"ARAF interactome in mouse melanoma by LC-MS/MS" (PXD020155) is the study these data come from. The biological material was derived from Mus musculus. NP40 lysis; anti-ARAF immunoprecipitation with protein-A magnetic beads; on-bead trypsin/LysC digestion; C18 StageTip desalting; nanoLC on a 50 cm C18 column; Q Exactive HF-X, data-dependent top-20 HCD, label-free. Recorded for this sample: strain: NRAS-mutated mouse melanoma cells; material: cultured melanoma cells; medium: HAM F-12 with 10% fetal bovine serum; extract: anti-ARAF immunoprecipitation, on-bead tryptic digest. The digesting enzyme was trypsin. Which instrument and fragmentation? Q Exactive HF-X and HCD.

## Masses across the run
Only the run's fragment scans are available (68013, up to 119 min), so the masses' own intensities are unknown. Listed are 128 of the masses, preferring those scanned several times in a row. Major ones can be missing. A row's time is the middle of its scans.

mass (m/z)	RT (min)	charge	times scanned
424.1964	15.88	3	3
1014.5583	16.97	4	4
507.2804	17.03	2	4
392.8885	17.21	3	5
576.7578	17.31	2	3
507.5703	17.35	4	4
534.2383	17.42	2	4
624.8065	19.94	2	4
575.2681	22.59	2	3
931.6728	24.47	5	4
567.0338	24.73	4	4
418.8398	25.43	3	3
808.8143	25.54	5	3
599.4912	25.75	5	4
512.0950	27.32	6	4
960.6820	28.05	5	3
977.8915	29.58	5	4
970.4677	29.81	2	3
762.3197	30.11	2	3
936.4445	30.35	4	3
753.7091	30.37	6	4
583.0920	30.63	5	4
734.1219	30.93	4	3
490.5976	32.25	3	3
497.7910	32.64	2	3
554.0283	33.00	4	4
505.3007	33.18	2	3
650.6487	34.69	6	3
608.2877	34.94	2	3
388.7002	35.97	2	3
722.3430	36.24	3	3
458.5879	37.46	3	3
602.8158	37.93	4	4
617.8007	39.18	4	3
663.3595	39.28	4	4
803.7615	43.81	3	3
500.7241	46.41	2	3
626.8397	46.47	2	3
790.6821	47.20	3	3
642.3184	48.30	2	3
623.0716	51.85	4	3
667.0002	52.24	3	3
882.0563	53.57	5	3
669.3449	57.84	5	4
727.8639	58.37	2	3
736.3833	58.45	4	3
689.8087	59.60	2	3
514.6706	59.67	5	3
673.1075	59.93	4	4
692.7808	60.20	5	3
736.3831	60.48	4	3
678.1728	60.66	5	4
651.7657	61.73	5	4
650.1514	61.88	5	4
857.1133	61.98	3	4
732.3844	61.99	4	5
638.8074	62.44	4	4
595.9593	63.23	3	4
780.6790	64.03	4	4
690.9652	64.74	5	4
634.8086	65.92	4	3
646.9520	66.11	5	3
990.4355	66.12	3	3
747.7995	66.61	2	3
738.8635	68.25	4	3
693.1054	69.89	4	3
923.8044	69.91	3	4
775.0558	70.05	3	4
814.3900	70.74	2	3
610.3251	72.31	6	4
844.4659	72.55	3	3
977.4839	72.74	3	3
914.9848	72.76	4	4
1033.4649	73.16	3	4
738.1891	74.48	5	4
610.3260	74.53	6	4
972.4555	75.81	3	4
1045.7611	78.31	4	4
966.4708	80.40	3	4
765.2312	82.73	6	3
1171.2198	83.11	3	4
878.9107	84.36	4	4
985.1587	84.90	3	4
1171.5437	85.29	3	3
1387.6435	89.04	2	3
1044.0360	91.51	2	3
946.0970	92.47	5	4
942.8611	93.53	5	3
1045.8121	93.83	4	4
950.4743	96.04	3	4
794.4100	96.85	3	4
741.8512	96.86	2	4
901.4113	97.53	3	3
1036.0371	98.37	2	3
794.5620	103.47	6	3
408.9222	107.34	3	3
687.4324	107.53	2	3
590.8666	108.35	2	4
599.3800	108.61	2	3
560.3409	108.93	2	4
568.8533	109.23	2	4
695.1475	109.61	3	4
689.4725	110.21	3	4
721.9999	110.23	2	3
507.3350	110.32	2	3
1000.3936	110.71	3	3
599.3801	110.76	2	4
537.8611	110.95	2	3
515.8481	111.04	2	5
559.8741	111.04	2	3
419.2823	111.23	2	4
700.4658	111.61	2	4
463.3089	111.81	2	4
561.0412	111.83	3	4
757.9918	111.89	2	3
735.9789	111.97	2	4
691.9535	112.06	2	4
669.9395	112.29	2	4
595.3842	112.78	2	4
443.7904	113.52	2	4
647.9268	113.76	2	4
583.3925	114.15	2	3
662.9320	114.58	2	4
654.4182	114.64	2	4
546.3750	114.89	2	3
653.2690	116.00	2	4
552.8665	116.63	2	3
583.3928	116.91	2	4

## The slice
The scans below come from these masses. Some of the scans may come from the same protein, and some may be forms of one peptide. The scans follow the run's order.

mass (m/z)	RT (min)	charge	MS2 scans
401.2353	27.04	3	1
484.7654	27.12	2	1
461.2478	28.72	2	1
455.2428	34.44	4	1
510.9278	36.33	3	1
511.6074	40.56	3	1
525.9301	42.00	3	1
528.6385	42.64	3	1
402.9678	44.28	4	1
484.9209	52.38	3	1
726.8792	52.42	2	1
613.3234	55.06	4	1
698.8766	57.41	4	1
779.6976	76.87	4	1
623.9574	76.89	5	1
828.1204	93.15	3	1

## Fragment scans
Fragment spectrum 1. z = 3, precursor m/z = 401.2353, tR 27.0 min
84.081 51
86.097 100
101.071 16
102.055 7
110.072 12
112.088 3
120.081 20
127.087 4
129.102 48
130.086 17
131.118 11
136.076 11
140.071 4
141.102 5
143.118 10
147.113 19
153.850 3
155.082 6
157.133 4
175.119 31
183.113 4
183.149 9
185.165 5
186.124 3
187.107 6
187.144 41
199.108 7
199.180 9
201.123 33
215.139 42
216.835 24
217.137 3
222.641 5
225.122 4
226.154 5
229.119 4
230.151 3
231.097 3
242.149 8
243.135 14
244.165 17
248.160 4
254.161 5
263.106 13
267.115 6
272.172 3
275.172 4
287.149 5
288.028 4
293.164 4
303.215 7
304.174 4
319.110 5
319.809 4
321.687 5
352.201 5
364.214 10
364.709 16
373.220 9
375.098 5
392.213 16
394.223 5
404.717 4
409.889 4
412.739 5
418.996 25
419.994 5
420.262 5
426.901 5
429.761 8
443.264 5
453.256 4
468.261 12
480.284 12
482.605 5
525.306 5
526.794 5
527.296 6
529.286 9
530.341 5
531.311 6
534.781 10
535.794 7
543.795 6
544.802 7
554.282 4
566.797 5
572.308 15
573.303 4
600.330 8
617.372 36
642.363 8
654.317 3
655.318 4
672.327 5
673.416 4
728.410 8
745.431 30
Top candidate: LETLQSQVKR
Posterior probability: 99%
Source protein: DnaJ homolog subfamily C member 10 (Dnajc10, Q9DC23)
Ion assignments:
mz,ion
84.081,K-NH3 immonium
86.097,L/I immonium
101.071,Q immonium
102.055,E immonium
112.088,R-NH3 immonium
175.119,y1
215.139,a2
225.122,b2-H2O
243.135,b2
303.215,y2
364.214,y6-H2O++
364.709,y6-NH3++
373.220,y6++
429.761,y7++
480.284,y8++
530.341,y4
535.794,y9-H2O++
544.802,y9++
617.372,y5
728.410,y6-NH3
745.431,y6

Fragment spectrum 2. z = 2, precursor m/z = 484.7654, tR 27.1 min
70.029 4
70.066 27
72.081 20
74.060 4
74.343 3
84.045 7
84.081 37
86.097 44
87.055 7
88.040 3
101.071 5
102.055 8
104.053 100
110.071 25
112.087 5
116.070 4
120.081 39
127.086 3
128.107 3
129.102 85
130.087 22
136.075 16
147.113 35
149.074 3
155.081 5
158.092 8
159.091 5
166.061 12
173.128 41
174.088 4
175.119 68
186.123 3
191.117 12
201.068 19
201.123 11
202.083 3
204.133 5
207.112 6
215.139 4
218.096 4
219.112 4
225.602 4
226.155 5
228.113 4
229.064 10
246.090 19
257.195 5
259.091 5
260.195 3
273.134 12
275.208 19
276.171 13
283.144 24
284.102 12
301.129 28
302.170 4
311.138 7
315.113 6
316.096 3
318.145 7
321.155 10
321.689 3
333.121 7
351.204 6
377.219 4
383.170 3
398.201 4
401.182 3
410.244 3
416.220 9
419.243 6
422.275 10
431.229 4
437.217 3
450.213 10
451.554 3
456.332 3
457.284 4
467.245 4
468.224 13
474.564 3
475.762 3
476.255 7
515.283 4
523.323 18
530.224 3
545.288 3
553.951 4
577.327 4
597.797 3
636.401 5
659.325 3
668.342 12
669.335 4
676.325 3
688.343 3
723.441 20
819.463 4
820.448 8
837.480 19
Top candidate: MNSLTFKK
Posterior probability: 99%
Source protein: Dedicator of cytokinesis protein 7 (Dock7, Q8R1A4)
Ion assignments:
mz,ion
74.060,T immonium
84.081,K-NH3 immonium
86.097,L/I immonium
87.055,N immonium
104.053,M immonium
120.081,F immonium
129.102,y1-H2O
130.087,y1-NH3
147.113,y1
218.096,a2
229.064,b2-NH3
246.090,b2
257.195,y2-H2O
275.208,y2
302.170,internal SLT
315.113,b3-H2O
316.096,b3-NH3
333.121,b3
377.219,internal TFK
410.244,y7-H2O++
419.243,y7++
422.275,y3
475.762,precursor-H2O++
476.255,precursor-NH3++
523.323,y4
530.224,b5-NH3
636.401,y5
723.441,y6
819.463,y7-H2O
820.448,y7-NH3
837.480,y7

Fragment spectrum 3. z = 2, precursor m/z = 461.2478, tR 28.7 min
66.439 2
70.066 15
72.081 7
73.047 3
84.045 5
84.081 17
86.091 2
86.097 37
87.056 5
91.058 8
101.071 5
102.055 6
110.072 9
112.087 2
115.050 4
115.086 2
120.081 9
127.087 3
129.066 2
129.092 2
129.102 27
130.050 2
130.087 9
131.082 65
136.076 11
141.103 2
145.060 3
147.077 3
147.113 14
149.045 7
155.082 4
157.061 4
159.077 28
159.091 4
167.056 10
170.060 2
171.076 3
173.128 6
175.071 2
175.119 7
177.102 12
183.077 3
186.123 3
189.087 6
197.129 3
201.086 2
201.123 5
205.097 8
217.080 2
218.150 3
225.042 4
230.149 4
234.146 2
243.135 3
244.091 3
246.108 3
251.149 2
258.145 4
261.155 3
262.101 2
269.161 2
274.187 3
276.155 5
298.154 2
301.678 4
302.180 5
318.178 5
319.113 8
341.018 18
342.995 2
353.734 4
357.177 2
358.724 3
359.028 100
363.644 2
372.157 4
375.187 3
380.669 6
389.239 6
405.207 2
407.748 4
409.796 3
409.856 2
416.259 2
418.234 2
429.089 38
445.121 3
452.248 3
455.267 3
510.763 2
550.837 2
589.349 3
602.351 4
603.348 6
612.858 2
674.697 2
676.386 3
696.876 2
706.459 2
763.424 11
Top candidate: SASSSLLEK
Posterior probability: 99%
Source protein: Protein phosphatase 1 regulatory subunit 12C (Ppp1r12c, Q3UMT1)
Ion assignments:
mz,ion
84.045,E-H2O immonium
84.081,K-NH3 immonium
86.097,L/I immonium
102.055,E immonium
129.102,y1-H2O
130.087,y1-NH3
131.082,a2
147.113,y1
159.077,b2
244.091,internal SSS-H2O
246.108,b3
258.145,y2-H2O
262.101,internal SSS
276.155,y2
375.187,internal SSSL
389.239,y3
452.248,precursor-H2O++
589.349,y5
676.386,y6
763.424,y7

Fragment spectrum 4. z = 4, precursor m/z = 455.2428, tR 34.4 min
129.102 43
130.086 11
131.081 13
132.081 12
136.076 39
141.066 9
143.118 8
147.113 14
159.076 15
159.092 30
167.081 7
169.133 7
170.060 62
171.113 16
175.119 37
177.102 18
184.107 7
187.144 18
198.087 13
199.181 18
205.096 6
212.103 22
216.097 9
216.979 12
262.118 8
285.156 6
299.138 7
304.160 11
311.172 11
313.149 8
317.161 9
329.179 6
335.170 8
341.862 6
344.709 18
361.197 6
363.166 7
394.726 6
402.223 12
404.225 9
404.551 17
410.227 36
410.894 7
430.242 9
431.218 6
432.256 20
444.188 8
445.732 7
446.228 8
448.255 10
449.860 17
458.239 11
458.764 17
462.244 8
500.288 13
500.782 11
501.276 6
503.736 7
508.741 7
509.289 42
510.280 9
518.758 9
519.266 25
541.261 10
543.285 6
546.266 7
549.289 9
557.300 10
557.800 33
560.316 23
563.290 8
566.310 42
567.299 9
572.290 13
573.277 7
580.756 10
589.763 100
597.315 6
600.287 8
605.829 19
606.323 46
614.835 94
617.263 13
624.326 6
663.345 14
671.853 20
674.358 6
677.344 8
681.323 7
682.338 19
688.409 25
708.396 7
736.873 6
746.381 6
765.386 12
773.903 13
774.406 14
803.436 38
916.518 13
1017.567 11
Top candidate: LGTGFNPNTLDKQKER
Posterior probability: 99%
Source protein: Dedicator of cytokinesis protein 7 (Dock7, Q8R1A4)
Ion assignments:
mz,ion
131.081,internal GT-CO
141.066,internal GT-H2O
143.118,a2
159.076,internal GT
171.113,b2
175.119,y1
177.102,internal GF-CO
184.107,internal NP-CO
198.087,internal NT-H2O
205.096,internal GF
212.103,internal NP
216.097,internal NT
262.118,internal FN
304.160,y2
311.172,b4-H2O
313.149,internal PNT
329.179,b4
344.709,y5++
363.166,internal GTGF
402.223,y6++
410.227,y10+++
432.256,y3
458.239,b5-H2O
458.764,y7++
500.288,y8-H2O++
509.289,y8++
541.261,internal PNTLD
543.285,y4-NH3
557.300,y9-H2O++
557.800,y9-NH3++
560.316,y4
566.310,y9++
572.290,b6-H2O
605.829,y10-H2O++
606.323,y10-NH3++
614.835,y10++
663.345,y11-NH3++
671.853,y11++
688.409,y5
736.873,y12-NH3++
765.386,y13-NH3++
773.903,y13++
774.406,y13++ M+1
803.436,y6
916.518,y7
1017.567,y8

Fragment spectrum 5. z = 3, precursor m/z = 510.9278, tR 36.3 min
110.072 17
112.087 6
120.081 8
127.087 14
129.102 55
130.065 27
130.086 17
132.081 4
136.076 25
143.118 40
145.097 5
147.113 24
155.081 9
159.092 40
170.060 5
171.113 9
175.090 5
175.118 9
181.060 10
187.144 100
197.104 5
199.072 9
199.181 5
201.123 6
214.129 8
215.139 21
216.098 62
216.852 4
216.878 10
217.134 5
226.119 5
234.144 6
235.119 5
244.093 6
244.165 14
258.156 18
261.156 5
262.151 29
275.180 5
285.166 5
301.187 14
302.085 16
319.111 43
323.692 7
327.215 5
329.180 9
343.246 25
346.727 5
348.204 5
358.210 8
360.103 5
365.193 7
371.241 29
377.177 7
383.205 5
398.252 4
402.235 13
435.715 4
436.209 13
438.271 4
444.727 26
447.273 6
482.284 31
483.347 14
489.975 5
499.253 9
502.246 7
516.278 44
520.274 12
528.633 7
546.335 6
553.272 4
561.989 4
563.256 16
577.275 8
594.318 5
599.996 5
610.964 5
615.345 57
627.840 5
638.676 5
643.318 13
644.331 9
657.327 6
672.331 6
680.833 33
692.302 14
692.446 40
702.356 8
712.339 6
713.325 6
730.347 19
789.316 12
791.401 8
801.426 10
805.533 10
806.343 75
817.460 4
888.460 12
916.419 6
Top candidate: GLDRSNSWVNTGPK
Posterior probability: 99%
Source protein: Dedicator of cytokinesis protein 7 (Dock7, Q8R1A4)
Ion assignments:
mz,ion
112.087,R-NH3 immonium
129.102,y1-H2O
130.086,y1-NH3
143.118,a2
147.113,y1
159.092,W immonium
171.113,b2
244.165,y2
301.187,y3
402.235,y4
444.727,y8++
499.253,y5-NH3
516.278,y5
615.345,y6
643.318,b6
680.833,y12++
702.356,a7
712.339,b7-H2O
713.325,b7-NH3
730.347,b7
801.426,y7
888.460,y8
916.419,b8

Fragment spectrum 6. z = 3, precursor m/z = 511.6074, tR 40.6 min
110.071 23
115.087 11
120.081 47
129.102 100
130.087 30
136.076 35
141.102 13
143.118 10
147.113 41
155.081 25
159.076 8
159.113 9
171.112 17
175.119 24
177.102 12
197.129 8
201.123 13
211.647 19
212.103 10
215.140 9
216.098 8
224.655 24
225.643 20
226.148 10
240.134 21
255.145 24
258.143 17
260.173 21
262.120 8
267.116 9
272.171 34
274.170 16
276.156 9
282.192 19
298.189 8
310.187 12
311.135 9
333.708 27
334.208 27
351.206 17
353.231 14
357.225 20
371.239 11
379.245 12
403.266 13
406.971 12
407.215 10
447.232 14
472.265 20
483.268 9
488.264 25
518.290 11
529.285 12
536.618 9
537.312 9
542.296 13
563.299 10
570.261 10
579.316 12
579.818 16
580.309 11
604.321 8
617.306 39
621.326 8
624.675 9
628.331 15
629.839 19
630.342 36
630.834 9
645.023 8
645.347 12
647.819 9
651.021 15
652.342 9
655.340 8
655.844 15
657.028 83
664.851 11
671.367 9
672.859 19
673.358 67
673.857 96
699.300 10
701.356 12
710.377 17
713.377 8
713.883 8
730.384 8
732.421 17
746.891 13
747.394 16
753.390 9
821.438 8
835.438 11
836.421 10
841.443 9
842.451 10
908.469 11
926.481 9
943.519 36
Compared with scan 4, this peptide measures about 285.14 Da lighter. Shared peaks include scan 4's b2. Shifted by that mass, divided by the ion's charge: that scan's y3 to 147.113 (y1 here), y5 to 403.266 (y3 here), y6 to 518.290 (y4 here), y8 to 732.421 (y6 here), y10++ to 472.265 (y8++ here).
Top candidate: LGTGFNPNTLDKQK
Posterior probability: 99%
Source protein: Dedicator of cytokinesis protein 7 (Dock7, Q8R1A4)
Ion assignments:
mz,ion
120.081,F immonium
129.102,y1-H2O
130.087,y1-NH3
143.118,a2
147.113,y1
171.112,b2
258.143,y2-NH3
403.266,y3
472.265,y8++
518.290,y4
529.285,y9++
701.356,y13-H2O++
732.421,y6
926.481,y8-NH3
943.519,y8

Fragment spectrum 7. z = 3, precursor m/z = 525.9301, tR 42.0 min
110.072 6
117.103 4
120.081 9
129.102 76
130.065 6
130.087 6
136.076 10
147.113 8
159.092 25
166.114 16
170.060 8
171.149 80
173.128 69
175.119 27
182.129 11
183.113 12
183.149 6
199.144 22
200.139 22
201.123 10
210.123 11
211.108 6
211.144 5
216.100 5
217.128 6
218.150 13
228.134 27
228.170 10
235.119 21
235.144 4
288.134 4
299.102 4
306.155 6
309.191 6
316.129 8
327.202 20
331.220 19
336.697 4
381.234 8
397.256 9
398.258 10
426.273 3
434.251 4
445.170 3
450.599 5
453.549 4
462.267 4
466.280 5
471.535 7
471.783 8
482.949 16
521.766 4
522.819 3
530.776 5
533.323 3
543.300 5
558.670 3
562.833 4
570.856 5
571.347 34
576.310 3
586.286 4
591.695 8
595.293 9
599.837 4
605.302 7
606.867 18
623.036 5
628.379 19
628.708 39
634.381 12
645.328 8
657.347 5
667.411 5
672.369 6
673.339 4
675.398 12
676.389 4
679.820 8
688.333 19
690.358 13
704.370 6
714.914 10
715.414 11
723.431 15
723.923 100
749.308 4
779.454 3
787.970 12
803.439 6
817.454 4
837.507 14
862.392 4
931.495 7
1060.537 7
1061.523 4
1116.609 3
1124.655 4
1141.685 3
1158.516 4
Top candidate: SIWEEQINSRDAK
Posterior probability: 99%
Source protein: DnaJ homolog subfamily C member 10 (Dnajc10, Q9DC23)
Ion assignments:
mz,ion
129.102,y1-H2O
130.087,y1-NH3
147.113,y1
159.092,W immonium
173.128,a2
183.113,b2-H2O
200.139,y2-H2O
201.123,b2
218.150,y2
521.766,y9-H2O++
530.776,y9++
576.310,y5
586.286,y10-H2O++
595.293,y10++
679.820,b11++
688.333,y11++
690.358,y6
803.439,y7
931.495,y8
1060.537,y9

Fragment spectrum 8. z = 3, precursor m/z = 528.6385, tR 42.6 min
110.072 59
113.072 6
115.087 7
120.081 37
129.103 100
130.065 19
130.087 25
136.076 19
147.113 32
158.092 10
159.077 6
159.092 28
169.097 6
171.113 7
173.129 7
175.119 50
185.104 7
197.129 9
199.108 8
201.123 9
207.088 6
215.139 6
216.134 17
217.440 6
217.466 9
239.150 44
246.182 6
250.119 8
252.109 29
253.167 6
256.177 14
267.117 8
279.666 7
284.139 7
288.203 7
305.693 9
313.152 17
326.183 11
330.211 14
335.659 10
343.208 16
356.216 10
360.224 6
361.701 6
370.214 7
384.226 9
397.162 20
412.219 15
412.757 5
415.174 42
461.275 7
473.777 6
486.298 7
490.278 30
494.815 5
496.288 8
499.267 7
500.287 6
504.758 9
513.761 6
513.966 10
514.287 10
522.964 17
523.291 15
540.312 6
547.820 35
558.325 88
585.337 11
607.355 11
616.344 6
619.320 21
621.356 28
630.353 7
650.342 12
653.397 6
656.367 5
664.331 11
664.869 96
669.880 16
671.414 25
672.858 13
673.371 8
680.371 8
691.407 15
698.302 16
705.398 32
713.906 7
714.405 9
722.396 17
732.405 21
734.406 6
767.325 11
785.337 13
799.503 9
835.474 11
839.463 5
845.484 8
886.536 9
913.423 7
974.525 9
Top candidate: VRPTREILEFPAR
Posterior probability: 99%
Source protein: Dedicator of cytokinesis protein 7 (Dock7, Q8R1A4)
Ion assignments:
mz,ion
120.081,b2-NH3++
158.092,y1-NH3
175.119,y1
239.150,b2-NH3
256.177,b2
305.693,b5++
326.183,y3-NH3
343.208,y3
356.216,internal EIL
361.701,b6-NH3++
370.214,b6++
490.278,y4
522.964,precursor-NH3+++
547.820,b9++
616.344,y10++
619.320,y5
621.356,b10++
664.869,y11++
669.880,b11++
705.398,b12++
722.396,b6-NH3
732.405,y6
734.406,y12-NH3++
835.474,b7-NH3
845.484,y7
974.525,y8

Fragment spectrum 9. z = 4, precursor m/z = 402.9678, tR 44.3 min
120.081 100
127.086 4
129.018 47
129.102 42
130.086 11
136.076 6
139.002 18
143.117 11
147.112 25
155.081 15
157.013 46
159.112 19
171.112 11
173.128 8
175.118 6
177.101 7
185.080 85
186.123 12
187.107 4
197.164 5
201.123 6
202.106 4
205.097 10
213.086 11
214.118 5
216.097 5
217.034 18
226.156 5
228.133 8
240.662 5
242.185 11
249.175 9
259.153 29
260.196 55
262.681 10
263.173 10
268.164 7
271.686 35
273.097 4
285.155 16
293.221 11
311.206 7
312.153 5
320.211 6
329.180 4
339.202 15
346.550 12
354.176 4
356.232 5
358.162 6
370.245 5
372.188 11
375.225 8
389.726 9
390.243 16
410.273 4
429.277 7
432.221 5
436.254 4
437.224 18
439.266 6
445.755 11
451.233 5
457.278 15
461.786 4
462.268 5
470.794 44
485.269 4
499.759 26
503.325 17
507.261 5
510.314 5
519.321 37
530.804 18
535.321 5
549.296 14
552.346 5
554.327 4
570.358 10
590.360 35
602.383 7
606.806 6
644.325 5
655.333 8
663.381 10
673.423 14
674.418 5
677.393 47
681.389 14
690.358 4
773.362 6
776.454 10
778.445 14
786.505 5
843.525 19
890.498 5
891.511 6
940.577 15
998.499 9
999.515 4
Top candidate: LSVPDVPKEHFGQR
Posterior probability: 99%
Source protein: Dedicator of cytokinesis protein 7 (Dock7, Q8R1A4)
Ion assignments:
mz,ion
120.081,F immonium
173.128,a2
175.118,y1
201.123,b2
437.224,y11+++
451.233,y7++
499.759,y8++
507.261,y4
549.296,y9++
606.806,y10++
644.325,y5
655.333,y11++
773.362,y6
998.499,y8
Likely also present: LKQSLPPGLAVKDLK, 4+, precursor 402.50. Ions: y1 147.112, b2 242.185, y2 260.196, b3 370.245, b4 457.278, b5 570.358, y5 602.383, y6 673.423, y7 786.505, y8 843.525, y9 940.577

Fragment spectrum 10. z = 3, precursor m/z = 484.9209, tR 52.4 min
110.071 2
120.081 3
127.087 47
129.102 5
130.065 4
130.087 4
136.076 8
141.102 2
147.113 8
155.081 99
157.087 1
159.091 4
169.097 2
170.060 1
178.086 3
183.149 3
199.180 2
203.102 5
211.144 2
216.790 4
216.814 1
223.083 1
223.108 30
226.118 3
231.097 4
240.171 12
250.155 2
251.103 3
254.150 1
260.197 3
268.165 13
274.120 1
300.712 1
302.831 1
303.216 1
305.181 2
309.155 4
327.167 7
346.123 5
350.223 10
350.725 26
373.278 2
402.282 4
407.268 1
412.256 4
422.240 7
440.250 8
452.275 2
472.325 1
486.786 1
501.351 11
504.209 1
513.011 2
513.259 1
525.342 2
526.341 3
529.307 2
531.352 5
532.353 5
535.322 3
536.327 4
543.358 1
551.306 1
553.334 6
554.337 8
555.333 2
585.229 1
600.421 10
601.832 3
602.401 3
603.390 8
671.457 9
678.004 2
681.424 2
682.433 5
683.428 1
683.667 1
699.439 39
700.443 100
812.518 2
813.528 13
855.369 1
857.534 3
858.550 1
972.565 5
Top candidate: SYTEDWAVVVRK
Posterior probability: 99%
Source protein: Dedicator of cytokinesis protein 7 (Dock7, Q8R1A4)
Ion assignments:
mz,ion
129.102,y1-H2O
130.087,y1-NH3
136.076,Y immonium
147.113,y1
159.091,W immonium
223.108,a2
251.103,b2
300.712,y5++
303.216,y2
402.282,y3
486.786,y8++
501.351,y4
551.306,y9++
600.421,y5
601.832,y10++
671.457,y6
857.534,y7
972.565,y8
Likely also present: GPLPAGTILK, 2+, precursor 483.80. Ions: b2 155.081, y2 260.197, b3 268.165, y3 373.278, y5 531.352, y7 699.439

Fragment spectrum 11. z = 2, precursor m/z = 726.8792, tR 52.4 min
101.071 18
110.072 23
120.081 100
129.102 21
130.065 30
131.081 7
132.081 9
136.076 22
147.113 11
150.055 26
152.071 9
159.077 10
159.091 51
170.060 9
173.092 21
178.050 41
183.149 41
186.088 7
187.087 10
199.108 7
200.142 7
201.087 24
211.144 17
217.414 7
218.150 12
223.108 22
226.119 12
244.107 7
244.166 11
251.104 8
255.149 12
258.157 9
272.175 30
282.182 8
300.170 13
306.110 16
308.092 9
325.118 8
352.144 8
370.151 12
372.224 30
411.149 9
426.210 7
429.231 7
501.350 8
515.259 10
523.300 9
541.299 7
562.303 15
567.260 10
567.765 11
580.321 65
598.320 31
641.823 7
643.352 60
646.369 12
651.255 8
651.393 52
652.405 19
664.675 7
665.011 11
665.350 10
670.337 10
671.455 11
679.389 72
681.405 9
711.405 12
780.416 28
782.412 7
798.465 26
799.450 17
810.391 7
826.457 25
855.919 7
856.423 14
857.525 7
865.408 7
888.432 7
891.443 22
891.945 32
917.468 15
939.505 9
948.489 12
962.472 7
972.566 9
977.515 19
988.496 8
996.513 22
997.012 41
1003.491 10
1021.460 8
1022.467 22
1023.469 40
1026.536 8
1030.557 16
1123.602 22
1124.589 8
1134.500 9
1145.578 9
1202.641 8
The same neutral mass as scan 10, in a different charge state and at about the same time. Shared peaks include scan 10's b2, y1, y4, y6, y7 and y8.
Top candidate: SYTEDWAVVVRK
Posterior probability: 90%
Source protein: Dedicator of cytokinesis protein 7 (Dock7, Q8R1A4)
Ion assignments:
mz,ion
129.102,y1-H2O
136.076,Y immonium
147.113,y1
159.091,W immonium
223.108,a2
251.104,b2
352.144,b3
501.350,y4
671.455,y6
857.525,y7
972.566,y8
1202.641,y10

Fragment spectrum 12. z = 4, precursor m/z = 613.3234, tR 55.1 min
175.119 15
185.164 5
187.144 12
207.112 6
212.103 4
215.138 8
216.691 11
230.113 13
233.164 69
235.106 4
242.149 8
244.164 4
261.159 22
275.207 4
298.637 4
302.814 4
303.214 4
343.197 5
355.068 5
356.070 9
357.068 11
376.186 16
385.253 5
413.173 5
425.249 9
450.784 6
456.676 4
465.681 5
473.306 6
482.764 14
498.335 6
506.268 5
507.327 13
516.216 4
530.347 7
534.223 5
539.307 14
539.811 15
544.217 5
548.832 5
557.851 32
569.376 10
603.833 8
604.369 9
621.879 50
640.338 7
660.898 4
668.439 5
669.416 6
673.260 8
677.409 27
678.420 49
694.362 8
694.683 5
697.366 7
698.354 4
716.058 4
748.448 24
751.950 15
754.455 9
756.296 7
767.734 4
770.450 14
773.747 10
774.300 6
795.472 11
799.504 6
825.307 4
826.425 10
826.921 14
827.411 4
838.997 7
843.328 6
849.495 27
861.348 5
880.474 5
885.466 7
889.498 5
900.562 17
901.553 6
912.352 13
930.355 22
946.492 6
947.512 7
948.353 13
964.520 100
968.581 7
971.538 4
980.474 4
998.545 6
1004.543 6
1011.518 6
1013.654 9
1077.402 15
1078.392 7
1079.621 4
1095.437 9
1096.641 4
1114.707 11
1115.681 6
Top candidate: MSSHTETSSFLQTLTGRLPTKK
Posterior probability: 99%
Source protein: Dedicator of cytokinesis protein 7 (Dock7, Q8R1A4)
Ion assignments:
mz,ion
275.207,y2
343.197,internal LQT
450.784,y8++
465.681,b9-H2O++
473.306,y4
507.327,y9++
544.217,b5
557.851,y10++
621.879,y11++
669.416,y12-H2O++
673.260,b6
678.420,y12++
751.950,y13++
756.296,b7-H2O
773.747,y21+++
774.300,b7
795.472,y14++
799.504,y7
838.997,y15++
843.328,b8-H2O
861.348,b8
889.498,y16++
900.562,y8
930.355,b9-H2O
980.474,b18-H2O++
1004.543,y18++
1013.654,y9
1095.437,b10
1114.707,y10

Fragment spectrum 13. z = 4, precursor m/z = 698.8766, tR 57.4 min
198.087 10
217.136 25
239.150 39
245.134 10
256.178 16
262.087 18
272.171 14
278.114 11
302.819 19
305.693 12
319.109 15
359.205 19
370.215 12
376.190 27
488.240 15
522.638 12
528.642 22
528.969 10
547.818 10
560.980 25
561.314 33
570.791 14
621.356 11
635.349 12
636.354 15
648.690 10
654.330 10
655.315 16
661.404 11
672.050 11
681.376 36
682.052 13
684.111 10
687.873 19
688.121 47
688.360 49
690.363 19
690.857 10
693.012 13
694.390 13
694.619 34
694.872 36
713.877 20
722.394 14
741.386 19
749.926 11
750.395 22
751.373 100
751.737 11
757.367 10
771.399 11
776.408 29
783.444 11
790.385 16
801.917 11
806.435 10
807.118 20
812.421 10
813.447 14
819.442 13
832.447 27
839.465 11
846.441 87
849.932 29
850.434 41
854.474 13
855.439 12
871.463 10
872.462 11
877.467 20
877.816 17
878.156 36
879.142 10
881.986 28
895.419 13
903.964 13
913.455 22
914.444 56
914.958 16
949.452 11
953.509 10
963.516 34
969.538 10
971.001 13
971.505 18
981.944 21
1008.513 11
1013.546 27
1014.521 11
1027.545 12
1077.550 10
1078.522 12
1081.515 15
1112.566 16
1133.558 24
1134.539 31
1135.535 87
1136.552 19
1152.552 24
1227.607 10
Relative to scan 8, the neutral mass is about 1208.58 Da heavier. The peaks in common include scan 8's b2, b5++, b6++, b9++ and b10++.
Top candidate: VRPTREILEFPARDVYVPNTTYR
Posterior probability: 99%
Source protein: Dedicator of cytokinesis protein 7 (Dock7, Q8R1A4)
Ion assignments:
mz,ion
239.150,b2-NH3
256.178,b2
305.693,b5++
370.215,b6++
376.190,y6++
522.638,b13+++
547.818,b9++
560.980,b14+++
561.314,b14+++ M+1
621.356,b10++
654.330,y5
681.376,b17+++
694.619,precursor-NH3++++
694.872,precursor-NH3++++ M+1
722.394,b6-NH3
751.373,y6
751.737,b19+++
776.408,y13++
783.444,b13++
832.447,y7-H2O
846.441,y21+++
849.932,y14++
850.434,y7
881.986,b15-NH3++
914.444,y15++
963.516,b16-NH3++
971.001,y16++
971.505,y16++ M+1
1027.545,y17++
1112.566,y9
1227.607,y10

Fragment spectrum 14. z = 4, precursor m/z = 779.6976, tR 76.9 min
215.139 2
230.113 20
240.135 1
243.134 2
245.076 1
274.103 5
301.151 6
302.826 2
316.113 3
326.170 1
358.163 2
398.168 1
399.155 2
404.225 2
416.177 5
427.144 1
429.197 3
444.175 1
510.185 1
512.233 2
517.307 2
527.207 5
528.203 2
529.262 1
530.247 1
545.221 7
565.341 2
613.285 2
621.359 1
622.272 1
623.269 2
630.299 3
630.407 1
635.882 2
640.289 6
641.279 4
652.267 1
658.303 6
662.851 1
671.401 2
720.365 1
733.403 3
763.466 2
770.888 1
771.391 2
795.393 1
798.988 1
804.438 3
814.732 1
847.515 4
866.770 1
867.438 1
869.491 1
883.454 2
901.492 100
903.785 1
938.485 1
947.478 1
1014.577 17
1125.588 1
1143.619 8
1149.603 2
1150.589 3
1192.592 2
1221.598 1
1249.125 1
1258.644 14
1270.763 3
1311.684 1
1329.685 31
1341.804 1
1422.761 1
Top candidate: LEFLHKTPVEEVPAAIAPFQGRVLIGVGK
Posterior probability: 90%
Source protein: Splicing factor 3B subunit 3 (Sf3b3, Q921M3)
Ion assignments:
mz,ion
215.139,a2
243.134,b2
565.341,y17+++
635.882,y12++
671.401,y13++
763.466,y15++
798.988,y16++
847.515,y17++
869.491,b7
1270.763,y12
1341.804,y13
1422.761,b12

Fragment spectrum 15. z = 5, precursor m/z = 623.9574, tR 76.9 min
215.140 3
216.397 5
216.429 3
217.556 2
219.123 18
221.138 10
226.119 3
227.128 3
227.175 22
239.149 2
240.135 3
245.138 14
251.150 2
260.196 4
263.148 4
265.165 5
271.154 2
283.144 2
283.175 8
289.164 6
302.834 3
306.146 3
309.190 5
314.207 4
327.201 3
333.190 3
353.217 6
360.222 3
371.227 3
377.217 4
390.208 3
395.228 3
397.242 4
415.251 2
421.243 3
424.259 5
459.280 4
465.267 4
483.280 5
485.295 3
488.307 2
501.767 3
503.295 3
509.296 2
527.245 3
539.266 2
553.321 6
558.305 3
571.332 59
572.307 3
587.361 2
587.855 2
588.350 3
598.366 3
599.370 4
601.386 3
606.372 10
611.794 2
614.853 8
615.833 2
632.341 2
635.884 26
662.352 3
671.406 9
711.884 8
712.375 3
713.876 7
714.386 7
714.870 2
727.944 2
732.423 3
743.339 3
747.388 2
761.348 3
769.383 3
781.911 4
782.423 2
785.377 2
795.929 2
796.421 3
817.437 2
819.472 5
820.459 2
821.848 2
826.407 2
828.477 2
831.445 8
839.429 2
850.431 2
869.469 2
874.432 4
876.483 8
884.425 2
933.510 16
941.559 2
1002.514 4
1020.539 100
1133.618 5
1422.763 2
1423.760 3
Same neutral mass as scan 14, in a different charge state and at about the same time. Recurring here: that scan's b12, y12++ and y13++.
Top candidate: LEFLHKTPVEEVPAAIAPFQGRVLIGVGK
Posterior probability: 90%
Source protein: Splicing factor 3B subunit 3 (Sf3b3, Q921M3)
Ion assignments:
mz,ion
215.140,a2
360.222,y4
390.208,b3
424.259,y12+++
587.361,y11++
598.366,y18+++
635.884,y12++
662.352,b11++
671.406,y13++
711.884,b12++
727.944,y14++
795.929,b14++
831.445,b15++
1422.763,b12
1423.760,b12 M+1

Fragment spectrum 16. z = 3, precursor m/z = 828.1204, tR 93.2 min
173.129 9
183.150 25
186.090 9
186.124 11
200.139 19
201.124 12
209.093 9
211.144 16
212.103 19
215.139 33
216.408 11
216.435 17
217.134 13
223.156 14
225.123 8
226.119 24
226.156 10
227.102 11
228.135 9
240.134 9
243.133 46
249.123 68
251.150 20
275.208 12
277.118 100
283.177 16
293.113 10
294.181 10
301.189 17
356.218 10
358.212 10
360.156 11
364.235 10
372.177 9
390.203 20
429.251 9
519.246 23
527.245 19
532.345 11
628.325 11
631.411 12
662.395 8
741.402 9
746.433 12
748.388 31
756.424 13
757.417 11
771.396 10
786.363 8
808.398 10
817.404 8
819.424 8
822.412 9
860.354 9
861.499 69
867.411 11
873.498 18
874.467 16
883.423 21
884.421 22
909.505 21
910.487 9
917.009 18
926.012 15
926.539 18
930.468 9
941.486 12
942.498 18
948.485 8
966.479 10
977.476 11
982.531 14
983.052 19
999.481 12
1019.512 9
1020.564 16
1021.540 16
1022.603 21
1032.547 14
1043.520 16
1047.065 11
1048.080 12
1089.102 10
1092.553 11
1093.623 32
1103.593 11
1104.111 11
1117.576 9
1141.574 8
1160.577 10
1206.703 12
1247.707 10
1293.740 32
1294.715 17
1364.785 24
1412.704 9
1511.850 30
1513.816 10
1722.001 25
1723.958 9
Top candidate: FEIEIEPIFASLALYDVKEKK
Posterior probability: 99%
Source protein: Dedicator of cytokinesis protein 7 (Dock7, Q8R1A4)
Ion assignments:
mz,ion
249.123,a2
275.208,y2
277.118,b2
356.218,internal IEI
358.212,internal PIF
372.177,internal EIE
390.203,b3
429.251,internal PIFA
519.246,b4
532.345,y4
631.411,y5
746.433,y6
756.424,y13++
861.499,y15++
909.505,y7
917.009,y16-H2O++
926.012,y16++
1022.603,y8
1047.065,y18++
1093.623,y9
1206.703,y10
1293.740,y11
1364.785,y12
1511.850,y13
1722.001,y15

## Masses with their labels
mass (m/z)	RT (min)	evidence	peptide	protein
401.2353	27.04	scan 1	LETLQSQVKR	Dnajc10
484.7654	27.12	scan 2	MNSLTFKK	Dock7
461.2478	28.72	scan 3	SASSSLLEK	Ppp1r12c
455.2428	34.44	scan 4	LGTGFNPNTLDKQKER	Dock7
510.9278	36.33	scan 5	GLDRSNSWVNTGPK	Dock7
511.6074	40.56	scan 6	LGTGFNPNTLDKQK	Dock7
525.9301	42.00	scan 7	SIWEEQINSRDAK	Dnajc10
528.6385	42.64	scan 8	VRPTREILEFPAR	Dock7
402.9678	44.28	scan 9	LSVPDVPKEHFGQR	Dock7
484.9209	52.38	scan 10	SYTEDWAVVVRK	Dock7
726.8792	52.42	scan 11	SYTEDWAVVVRK	Dock7
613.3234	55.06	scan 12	MSSHTETSSFLQTLTGRLPTKK	Dock7
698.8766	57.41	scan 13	VRPTREILEFPARDVYVPNTTYR	Dock7
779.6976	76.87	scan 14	LEFLHKTPVEEVPAAIAPFQGRVLIGVGK	Sf3b3
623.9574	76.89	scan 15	LEFLHKTPVEEVPAAIAPFQGRVLIGVGK	Sf3b3
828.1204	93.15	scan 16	FEIEIEPIFASLALYDVKEKK	Dock7

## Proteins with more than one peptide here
- Scans 1 and 7: 2 peptides of DnaJ homolog subfamily C member 10 (Dnajc10, Q9DC23). These scans cover residues 757-769 and 779-788 of its 793 residues.
- Scans 2, 4, 5, 6, 8, 9, 10, 11, 12, 13 and 16: 10 peptides of Dedicator of cytokinesis protein 7 (Dock7, Q8R1A4). These scans cover residues 119-130, 134-149, 251-264, 274-294, 539-561, 923-936, 961-982 and 1380-1387 of its 2130 residues.